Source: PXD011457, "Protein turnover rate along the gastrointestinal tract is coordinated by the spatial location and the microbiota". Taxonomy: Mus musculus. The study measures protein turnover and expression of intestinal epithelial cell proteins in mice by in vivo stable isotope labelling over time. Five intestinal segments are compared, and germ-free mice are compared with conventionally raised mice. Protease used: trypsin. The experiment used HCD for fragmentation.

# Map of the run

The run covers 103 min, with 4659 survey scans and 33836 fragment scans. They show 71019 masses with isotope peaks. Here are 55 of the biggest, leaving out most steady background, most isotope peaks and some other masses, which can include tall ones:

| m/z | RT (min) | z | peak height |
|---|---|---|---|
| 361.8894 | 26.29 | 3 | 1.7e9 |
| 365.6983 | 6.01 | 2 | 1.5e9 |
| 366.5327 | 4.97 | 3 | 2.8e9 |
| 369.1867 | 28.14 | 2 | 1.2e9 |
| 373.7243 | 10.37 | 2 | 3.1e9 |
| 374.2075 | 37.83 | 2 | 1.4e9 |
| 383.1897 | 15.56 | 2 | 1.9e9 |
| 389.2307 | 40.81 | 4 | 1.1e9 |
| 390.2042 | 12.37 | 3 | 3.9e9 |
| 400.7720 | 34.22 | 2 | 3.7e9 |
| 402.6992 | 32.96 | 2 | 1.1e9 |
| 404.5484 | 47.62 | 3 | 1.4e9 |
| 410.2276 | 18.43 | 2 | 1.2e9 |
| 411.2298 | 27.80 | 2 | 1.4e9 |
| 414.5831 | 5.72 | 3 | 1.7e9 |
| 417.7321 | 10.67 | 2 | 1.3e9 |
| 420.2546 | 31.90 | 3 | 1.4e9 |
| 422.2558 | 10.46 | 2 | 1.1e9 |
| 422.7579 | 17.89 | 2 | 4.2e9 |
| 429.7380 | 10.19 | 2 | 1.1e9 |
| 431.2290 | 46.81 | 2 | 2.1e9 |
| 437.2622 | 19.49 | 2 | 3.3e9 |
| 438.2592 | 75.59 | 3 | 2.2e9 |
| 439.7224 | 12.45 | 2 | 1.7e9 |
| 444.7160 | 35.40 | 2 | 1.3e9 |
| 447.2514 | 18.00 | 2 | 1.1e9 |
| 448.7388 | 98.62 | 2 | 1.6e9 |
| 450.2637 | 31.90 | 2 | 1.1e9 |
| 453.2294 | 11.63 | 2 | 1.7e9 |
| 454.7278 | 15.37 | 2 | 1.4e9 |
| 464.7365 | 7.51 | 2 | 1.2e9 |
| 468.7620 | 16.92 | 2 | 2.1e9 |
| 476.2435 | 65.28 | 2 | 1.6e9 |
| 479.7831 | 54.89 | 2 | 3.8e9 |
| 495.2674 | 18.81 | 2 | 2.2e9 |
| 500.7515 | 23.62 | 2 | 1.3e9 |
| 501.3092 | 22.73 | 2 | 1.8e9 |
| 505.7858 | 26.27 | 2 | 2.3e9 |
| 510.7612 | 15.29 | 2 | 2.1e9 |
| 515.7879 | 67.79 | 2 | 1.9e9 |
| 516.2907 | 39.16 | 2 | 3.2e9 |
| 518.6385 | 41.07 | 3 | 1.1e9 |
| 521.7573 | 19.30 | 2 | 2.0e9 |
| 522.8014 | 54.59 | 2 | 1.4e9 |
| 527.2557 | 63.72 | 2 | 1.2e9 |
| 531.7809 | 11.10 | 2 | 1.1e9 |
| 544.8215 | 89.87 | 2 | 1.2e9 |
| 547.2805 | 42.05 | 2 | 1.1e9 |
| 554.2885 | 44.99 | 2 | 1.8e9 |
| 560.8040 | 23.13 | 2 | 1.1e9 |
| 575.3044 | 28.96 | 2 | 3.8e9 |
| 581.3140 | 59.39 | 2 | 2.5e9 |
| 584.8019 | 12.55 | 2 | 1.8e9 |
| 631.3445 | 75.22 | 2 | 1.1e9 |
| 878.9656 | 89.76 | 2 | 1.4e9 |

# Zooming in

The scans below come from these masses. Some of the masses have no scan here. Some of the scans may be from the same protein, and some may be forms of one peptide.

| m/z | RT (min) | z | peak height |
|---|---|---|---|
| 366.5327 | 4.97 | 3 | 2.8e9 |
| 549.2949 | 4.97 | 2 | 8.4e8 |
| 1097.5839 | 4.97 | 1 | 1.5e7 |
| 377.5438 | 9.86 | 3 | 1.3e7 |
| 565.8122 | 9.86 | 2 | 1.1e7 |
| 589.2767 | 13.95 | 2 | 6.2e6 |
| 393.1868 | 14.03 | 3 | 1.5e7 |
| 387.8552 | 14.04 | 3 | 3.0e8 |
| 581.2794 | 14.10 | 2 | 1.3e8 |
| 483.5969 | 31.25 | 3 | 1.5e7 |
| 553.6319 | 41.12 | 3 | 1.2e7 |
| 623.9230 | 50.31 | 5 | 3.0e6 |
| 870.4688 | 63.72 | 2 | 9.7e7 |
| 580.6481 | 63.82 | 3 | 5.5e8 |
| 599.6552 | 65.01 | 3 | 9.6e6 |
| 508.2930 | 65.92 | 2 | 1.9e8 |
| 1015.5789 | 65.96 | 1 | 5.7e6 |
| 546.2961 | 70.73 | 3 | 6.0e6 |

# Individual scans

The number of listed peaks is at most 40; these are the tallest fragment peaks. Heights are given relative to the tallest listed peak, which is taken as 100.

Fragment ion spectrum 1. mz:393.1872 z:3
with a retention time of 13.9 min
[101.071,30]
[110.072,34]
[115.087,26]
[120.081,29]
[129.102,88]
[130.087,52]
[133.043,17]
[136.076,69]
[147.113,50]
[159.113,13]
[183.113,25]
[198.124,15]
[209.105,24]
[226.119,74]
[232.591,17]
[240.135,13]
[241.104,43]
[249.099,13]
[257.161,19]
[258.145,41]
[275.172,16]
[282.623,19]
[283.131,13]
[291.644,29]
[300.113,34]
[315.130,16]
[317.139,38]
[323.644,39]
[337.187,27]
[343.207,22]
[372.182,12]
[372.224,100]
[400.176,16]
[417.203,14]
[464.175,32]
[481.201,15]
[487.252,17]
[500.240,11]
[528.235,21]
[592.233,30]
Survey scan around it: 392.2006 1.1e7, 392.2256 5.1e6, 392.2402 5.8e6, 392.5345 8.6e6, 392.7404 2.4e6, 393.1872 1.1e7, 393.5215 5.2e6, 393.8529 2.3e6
Peak identities: 147.113 = y1; 275.172 = y2; 372.224 = y3; 487.252 = y4; 317.139 = b2; 464.175 = b3; 232.591 = b3^2; 592.233 = b4; 129.102 = y1-H2O; 130.087 = y1-NH3; 257.161 = y2-H2O; 258.145 = y2-NH3; 300.113 = b2-NH3; 400.176 = b3-CH4SO; 528.235 = b4-CH4SO; 133.043 = a1; 101.071 = imm. Q
Candidate peptides:
* C[Carbamidomethyl]RM[Oxidation]QVDPQK (prob. 99%)
Source protein: Solute carrier family 25 member 3 (Slc25a3, Q8VEM8)

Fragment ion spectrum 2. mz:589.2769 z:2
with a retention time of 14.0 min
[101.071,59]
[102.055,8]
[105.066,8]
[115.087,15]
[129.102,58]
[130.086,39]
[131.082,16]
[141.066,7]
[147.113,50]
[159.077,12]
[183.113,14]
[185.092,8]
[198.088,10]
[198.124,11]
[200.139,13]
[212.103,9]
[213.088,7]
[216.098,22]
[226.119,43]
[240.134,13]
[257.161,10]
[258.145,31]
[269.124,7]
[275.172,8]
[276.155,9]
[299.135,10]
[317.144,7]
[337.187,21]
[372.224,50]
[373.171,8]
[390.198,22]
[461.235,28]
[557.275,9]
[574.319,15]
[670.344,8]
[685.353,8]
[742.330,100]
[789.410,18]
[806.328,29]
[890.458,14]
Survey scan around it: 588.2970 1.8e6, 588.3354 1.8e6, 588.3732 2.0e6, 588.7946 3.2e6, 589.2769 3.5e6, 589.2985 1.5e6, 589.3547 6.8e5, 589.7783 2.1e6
The same neutral mass as scan 1, in a different charge state and at about the same time. Recurring here: that scan's y1, y2 and y3.
Peak identities: 147.113 = y1; 275.172 = y2; 372.224 = y3; 806.328 = b6; 129.102 = y1-H2O; 130.086 = y1-NH3; 257.161 = y2-H2O; 258.145 = y2-NH3; 742.330 = b6-CH4SO; 557.275 = prec-CH4SO^2; 101.071 = imm. Q
Candidate peptides:
* C[Carbamidomethyl]RM[Oxidation]QVDPQK (prob. 99%)
Source protein: Solute carrier family 25 member 3 (Slc25a3, Q8VEM8)

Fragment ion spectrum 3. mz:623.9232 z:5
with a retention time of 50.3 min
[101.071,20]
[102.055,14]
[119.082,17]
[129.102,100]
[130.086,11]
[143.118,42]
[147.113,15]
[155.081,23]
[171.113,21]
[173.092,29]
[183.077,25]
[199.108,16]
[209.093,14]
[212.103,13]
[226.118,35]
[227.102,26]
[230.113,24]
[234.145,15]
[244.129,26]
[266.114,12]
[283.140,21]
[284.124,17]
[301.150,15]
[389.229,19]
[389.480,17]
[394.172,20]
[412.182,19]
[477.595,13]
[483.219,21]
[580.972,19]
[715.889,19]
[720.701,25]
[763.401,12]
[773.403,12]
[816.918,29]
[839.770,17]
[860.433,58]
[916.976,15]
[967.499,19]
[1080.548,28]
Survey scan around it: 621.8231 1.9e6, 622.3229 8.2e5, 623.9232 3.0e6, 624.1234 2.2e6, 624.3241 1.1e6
Peak identities: 147.113 = y1; 234.145 = y2; 715.889 = y13^2; 477.595 = y13^3; 773.403 = y14^2; 816.918 = y15^2; 860.433 = y16^2; 916.976 = y17^2; 967.499 = y18^2; 1080.548 = y20^2; 720.701 = y20^3; 763.401 = y21^3; 129.102 = y1-H2O; 130.086 = y1-NH3; 183.077 = b2-H2O; 284.124 = b3-H2O; 412.182 = b4-H2O; 483.219 = b5-H2O; 102.055 = a1; 173.092 = a2; 143.118 = int. AV-CO; 171.113 = int. AV; 199.108 = int. PE-CO; 209.093 = int. PE-H2O; 212.103 = int. TQ-H2O; 227.102 = int. PE; 230.113 = int. TQ; 244.129 = int. DK; 283.140 = int. ATQ-H2O; 301.150 = int. ATQ; 101.071 = imm. Q
Candidate peptides:
* EATQAVLDKPETLSSDASTREKPARAESK (prob. 90%)
Source protein: Very long-chain specific acyl-CoA dehydrogenase, mitochondrial (Acadvl, P50544)

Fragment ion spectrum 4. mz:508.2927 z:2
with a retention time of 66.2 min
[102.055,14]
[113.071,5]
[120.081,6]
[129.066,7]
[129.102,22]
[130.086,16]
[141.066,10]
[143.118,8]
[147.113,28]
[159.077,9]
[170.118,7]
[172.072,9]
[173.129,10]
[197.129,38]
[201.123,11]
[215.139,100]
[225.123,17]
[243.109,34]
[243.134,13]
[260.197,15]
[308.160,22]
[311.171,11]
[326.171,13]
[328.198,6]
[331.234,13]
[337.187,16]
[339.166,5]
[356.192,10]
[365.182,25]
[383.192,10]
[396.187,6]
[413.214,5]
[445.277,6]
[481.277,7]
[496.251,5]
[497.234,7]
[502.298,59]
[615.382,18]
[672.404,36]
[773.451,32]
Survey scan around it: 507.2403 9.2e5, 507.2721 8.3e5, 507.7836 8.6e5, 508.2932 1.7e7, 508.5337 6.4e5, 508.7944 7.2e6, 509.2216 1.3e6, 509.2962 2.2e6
Peak identities: 147.113 = y1; 260.197 = y2; 331.234 = y3; 445.277 = y4; 502.298 = y5; 615.382 = y6; 672.404 = y7; 773.451 = y8; 243.134 = b2; 129.102 = y1-H2O; 130.086 = y1-NH3; 225.123 = b2-H2O; 326.171 = b3-H2O; 383.192 = b4-H2O; 102.055 = a1; 215.139 = a2; 141.066 = int. TG-H2O; 159.077 = int. TG; 172.072 = int. GN; 243.109 = int. GNA; 356.192 = int. LGNA
Candidate peptides:
* ELTGLGNALK (prob. 99%)
Source protein: Very long-chain specific acyl-CoA dehydrogenase, mitochondrial (Acadvl, P50544)

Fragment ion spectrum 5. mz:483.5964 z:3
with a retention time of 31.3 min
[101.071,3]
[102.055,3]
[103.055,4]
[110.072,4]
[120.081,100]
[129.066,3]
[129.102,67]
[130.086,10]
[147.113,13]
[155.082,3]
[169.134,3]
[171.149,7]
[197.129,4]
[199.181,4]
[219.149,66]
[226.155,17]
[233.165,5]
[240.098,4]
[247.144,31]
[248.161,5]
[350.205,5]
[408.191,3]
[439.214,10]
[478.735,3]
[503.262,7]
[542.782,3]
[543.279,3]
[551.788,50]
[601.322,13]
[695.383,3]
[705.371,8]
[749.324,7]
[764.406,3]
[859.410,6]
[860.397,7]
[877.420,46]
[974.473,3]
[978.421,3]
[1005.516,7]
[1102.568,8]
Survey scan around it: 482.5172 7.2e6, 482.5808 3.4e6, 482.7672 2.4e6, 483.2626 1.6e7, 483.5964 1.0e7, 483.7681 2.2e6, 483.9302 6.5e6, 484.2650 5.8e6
Peak identities: 147.113 = y1; 248.161 = y2; 408.191 = y3; 877.420 = y7; 439.214 = y7^2; 1005.516 = y8; 503.262 = y8^2; 1102.568 = y9; 551.788 = y9^2; 601.322 = y10^2; 247.144 = b2; 129.102 = y1-H2O; 130.086 = y1-NH3; 859.410 = y7-H2O; 860.397 = y7-NH3; 542.782 = y9-H2O^2; 543.279 = y9-NH3^2; 219.149 = a2; 169.134 = int. VP-CO; 197.129 = int. VP; 226.155 = int. PK; 695.383 = int. PKPRSE; 102.055 = imm. E; 120.081 = imm. F
Candidate peptides:
* FVVPKPRSEC[Carbamidomethyl]TK picked at isotope +1 (prob. 99%)
Source protein: Solute carrier family 25 member 3 (Slc25a3, Q8VEM8)

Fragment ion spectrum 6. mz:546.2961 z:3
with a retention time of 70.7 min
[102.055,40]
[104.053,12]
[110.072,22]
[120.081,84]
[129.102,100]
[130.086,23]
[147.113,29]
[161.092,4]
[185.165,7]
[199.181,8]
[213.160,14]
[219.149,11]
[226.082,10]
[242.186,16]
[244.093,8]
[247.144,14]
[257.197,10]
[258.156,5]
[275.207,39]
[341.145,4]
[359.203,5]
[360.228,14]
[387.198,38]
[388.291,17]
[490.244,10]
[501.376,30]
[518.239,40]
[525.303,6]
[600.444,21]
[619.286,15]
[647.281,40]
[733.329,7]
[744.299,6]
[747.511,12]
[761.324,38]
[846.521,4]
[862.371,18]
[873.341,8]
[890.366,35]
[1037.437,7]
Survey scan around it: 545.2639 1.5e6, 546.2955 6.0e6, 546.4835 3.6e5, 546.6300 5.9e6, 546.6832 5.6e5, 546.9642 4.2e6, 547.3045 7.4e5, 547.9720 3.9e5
Peak identities: 147.113 = y1; 275.207 = y2; 388.291 = y3; 501.376 = y4; 600.444 = y5; 747.511 = y6; 258.156 = b2; 387.198 = b3; 518.239 = b4; 647.281 = b5; 761.324 = b6; 890.366 = b7; 1037.437 = b8; 129.102 = y1-H2O; 130.086 = y1-NH3; 257.197 = y2-H2O; 744.299 = b6-NH3; 873.341 = b7-NH3; 359.203 = a3; 490.244 = a4; 619.286 = a5; 733.329 = a6; 862.371 = a7; 185.165 = int. VL-CO; 213.160 = int. VL; 219.149 = int. FV-CO; 226.082 = int. EN-H2O; 242.186 = int. IK; 244.093 = int. EN; 247.144 = int. FV; 360.228 = int. FVL; 102.055 = imm. E; 104.053 = imm. M; 120.081 = imm. F
Candidate peptides:
* RTEMENEFVLIKK (prob. 99%)
Source protein: Keratin, type II cytoskeletal 8 (Krt8, P11679) (or a close relative)

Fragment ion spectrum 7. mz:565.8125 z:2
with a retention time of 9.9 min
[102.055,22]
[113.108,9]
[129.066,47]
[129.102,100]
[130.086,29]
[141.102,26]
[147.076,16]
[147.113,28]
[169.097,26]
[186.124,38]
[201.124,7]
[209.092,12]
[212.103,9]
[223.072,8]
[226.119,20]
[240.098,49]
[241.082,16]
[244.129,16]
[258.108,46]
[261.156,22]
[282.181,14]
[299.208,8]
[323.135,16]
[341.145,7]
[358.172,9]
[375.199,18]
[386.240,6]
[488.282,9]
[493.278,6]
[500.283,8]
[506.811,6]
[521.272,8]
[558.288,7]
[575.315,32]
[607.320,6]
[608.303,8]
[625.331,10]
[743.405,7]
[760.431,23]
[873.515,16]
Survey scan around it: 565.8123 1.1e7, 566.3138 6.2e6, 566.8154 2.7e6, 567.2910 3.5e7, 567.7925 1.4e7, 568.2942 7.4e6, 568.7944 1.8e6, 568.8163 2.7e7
Peak identities: 147.113 = y1; 261.156 = y2; 375.199 = y3; 488.282 = y4; 575.315 = y5; 760.431 = y6; 873.515 = y7; 258.108 = b2; 129.102 = y1-H2O; 130.086 = y1-NH3; 244.129 = y2-NH3; 358.172 = y3-NH3; 558.288 = y5-NH3; 743.405 = y6-NH3; 240.098 = b2-H2O; 241.082 = b2-NH3; 625.331 = b5-H2O; 102.055 = a1; 201.124 = int. SL; 299.208 = int. IK[Carbamidomethyl]; 386.240 = int. IK[Carbamidomethyl]S; 500.283 = int. K[Carbamidomethyl]SLN
Candidate peptides:
* EQIK[Carbamidomethyl]SLNNK (prob. 90%)
Source protein: Keratin, type II cytoskeletal 8 (Krt8, P11679) (or a close relative)

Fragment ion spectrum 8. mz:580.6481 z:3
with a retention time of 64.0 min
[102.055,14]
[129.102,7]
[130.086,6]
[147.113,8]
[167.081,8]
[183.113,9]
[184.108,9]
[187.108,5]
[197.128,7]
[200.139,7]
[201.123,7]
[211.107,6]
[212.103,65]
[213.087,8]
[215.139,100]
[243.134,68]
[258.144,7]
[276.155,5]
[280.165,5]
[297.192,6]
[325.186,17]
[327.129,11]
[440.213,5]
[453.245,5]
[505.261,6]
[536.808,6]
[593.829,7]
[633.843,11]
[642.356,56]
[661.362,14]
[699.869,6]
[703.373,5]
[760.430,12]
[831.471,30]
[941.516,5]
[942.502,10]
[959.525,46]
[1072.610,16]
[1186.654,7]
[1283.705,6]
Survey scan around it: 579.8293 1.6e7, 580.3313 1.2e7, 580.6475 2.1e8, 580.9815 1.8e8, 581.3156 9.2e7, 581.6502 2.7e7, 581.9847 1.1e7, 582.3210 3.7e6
Peak identities: 147.113 = y1; 276.155 = y2; 505.261 = y4; 661.362 = y5; 760.430 = y6; 831.471 = y7; 959.525 = y8; 1072.610 = y9; 536.808 = y9^2; 1186.654 = y10; 593.829 = y10^2; 1283.705 = y11; 642.356 = y11^2; 699.869 = y12^2; 243.134 = b2; 129.102 = y1-H2O; 130.086 = y1-NH3; 258.144 = y2-H2O; 941.516 = y8-H2O; 942.502 = y8-NH3; 633.843 = y11-NH3^2; 215.139 = a2; 184.108 = int. PN-CO; 212.103 = int. PN; 213.087 = int. DP; 325.186 = int. PNI; 327.129 = int. DPN; 440.213 = int. DPNI; 453.245 = int. PNIQ; 102.055 = imm. E
Candidate peptides:
* LEVDPNIQAVRTQEK (prob. 99%)
Source protein: Keratin, type II cytoskeletal 8 (Krt8, P11679) (or a close relative)

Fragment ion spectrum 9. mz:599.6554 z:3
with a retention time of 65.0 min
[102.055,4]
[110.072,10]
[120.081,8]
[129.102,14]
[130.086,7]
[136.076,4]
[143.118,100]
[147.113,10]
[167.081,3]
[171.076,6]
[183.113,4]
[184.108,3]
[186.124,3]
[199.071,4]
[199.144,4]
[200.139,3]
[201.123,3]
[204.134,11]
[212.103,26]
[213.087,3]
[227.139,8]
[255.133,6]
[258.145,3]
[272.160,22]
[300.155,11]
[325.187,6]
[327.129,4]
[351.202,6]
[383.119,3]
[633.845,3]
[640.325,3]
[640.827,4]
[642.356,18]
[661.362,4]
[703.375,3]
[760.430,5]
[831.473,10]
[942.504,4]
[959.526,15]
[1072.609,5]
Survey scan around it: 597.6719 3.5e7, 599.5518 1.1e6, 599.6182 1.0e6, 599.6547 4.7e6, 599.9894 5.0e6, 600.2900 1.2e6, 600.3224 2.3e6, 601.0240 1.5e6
Compared with scan 8, this peptide measures about 57.02 Da heavier. Recurring here: scan 8's y1, y5, y6, y7, y8, y9 and y11^2. Moved by the same mass: that scan's b2 to 300.155.
Peak identities: 147.113 = y1; 661.362 = y5; 760.430 = y6; 831.473 = y7; 959.526 = y8; 1072.609 = y9; 642.356 = y11^2; 300.155 = b2; 129.102 = y1-H2O; 130.086 = y1-NH3; 258.145 = y2-H2O; 942.504 = y8-NH3; 633.845 = y11-NH3^2; 143.118 = a1; 272.160 = a2; 184.108 = int. PN-CO; 212.103 = int. PN; 213.087 = int. DP; 325.187 = int. PNI; 327.129 = int. DPN; 102.055 = imm. E
Candidate peptides:
* [Carbamidomethyl]-LEVDPNIQAVRTQEK (prob. 70%)
Source protein: Keratin, type II cytoskeletal 8 (Krt8, P11679) (or a close relative), if the peptide is right

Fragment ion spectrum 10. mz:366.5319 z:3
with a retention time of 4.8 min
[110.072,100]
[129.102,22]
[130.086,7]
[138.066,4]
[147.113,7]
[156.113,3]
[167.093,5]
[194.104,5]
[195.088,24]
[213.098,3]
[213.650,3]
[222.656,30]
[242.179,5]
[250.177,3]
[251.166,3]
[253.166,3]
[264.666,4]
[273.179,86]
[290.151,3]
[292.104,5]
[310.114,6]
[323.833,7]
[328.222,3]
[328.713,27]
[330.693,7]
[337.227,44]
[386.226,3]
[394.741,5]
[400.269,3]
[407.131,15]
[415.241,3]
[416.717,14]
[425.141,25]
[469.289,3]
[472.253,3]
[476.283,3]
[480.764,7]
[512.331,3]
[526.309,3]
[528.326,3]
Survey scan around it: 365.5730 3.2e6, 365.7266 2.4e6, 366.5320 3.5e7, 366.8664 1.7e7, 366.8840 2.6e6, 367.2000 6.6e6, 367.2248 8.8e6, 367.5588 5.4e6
Peak identities: 147.113 = y1; 337.227 = y5^2; 394.741 = y6^2; 480.764 = y8^2; 195.088 = b2; 310.114 = b3; 425.141 = b4; 129.102 = y1-H2O; 130.086 = y1-NH3; 328.222 = y5-H2O^2; 328.713 = y5-NH3^2; 386.226 = y6-NH3^2; 472.253 = y8-NH3^2; 292.104 = b3-H2O; 407.131 = b4-H2O; 416.717 = b7-H2O^2; 167.093 = a2; 110.072 = imm. H
Candidate peptides:
* HGDDLRRTK (prob. 99%)
Source protein: Keratin, type II cytoskeletal 8 (Krt8, P11679) (or a close relative)

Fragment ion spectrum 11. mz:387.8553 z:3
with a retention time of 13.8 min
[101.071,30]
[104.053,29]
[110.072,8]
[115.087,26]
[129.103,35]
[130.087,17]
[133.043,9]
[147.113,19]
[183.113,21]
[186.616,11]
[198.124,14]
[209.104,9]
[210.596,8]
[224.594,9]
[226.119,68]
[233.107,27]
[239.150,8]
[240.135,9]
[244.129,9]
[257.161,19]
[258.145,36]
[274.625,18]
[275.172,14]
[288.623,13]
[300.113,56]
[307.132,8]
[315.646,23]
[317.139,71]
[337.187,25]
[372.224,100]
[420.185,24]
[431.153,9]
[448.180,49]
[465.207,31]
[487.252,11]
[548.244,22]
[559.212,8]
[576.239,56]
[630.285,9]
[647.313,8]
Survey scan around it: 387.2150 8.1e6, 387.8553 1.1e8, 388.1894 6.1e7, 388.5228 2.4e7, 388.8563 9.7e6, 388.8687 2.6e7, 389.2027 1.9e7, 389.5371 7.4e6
Relative to scan 2, the neutral mass is about 16.00 Da lighter. Recurring here: scan 2's y1, y2 and y3.
Peak identities: 147.113 = y1; 275.172 = y2; 372.224 = y3; 186.616 = y3^2; 487.252 = y4; 244.129 = y4^2; 317.139 = b2; 448.180 = b3; 224.594 = b3^2; 576.239 = b4; 288.623 = b4^2; 129.103 = y1-H2O; 130.087 = y1-NH3; 257.161 = y2-H2O; 258.145 = y2-NH3; 300.113 = b2-NH3; 431.153 = b3-NH3; 559.212 = b4-NH3; 133.043 = a1; 420.185 = a3; 548.244 = a4; 198.124 = int. PQ-CO; 226.119 = int. PQ; 101.071 = imm. Q; 104.053 = imm. M
Candidate peptides:
* C[Carbamidomethyl]RMQVDPQK (prob. 99%)
Source protein: Solute carrier family 25 member 3 (Slc25a3, Q8VEM8)

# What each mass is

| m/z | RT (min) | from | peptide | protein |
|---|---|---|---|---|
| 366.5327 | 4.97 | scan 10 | HGDDLRRTK | Krt8 (or a close relative) |
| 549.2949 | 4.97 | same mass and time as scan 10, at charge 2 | HGDDLRRTK | Krt8 (or a close relative) |
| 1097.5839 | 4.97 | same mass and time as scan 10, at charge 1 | HGDDLRRTK | Krt8 (or a close relative) |
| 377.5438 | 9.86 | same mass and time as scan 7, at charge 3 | EQIK[Carbamidomethyl]SLNNK | Krt8 (or a close relative) |
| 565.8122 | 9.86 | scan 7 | EQIK[Carbamidomethyl]SLNNK | Krt8 (or a close relative) |
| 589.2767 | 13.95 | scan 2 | C[Carbamidomethyl]RM[Oxidation]QVDPQK | Slc25a3 |
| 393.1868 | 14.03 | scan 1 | C[Carbamidomethyl]RM[Oxidation]QVDPQK | Slc25a3 |
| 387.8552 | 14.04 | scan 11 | C[Carbamidomethyl]RMQVDPQK | Slc25a3 |
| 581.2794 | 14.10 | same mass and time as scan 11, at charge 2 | C[Carbamidomethyl]RMQVDPQK | Slc25a3 |
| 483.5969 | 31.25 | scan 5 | FVVPKPRSEC[Carbamidomethyl]TK picked at isotope +1 | Slc25a3 |
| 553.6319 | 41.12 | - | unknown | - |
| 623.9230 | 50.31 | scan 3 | EATQAVLDKPETLSSDASTREKPARAESK | Acadvl |
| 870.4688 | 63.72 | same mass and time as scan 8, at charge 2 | LEVDPNIQAVRTQEK | Krt8 (or a close relative) |
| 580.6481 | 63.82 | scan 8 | LEVDPNIQAVRTQEK | Krt8 (or a close relative) |
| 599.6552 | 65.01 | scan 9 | [Carbamidomethyl]-LEVDPNIQAVRTQEK (uncertain) | Krt8 (or a close relative), if the peptide is right |
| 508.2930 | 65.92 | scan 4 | ELTGLGNALK | Acadvl |
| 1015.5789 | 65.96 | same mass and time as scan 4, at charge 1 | ELTGLGNALK | Acadvl |
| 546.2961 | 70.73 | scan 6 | RTEMENEFVLIKK | Krt8 (or a close relative) |

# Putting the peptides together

- Scans 1, 2, 5 and 11: 2 peptides of Solute carrier family 25 member 3 (Slc25a3, Q8VEM8). These scans cover residues 86-94 and 243-254 of its 357 residues.
- Scans 3 and 4: 2 peptides of Very long-chain specific acyl-CoA dehydrogenase, mitochondrial (Acadvl, P50544). These scans cover residues 44-72 and 484-493 of its 656 residues.
- Scans 6, 7, 8 and 10: 4 peptides of Keratin, type II cytoskeletal 8 (Krt8, P11679). These scans cover residues 84-107, 192-204 and 302-310 of its 490 residues. Scan 9 may belong here too.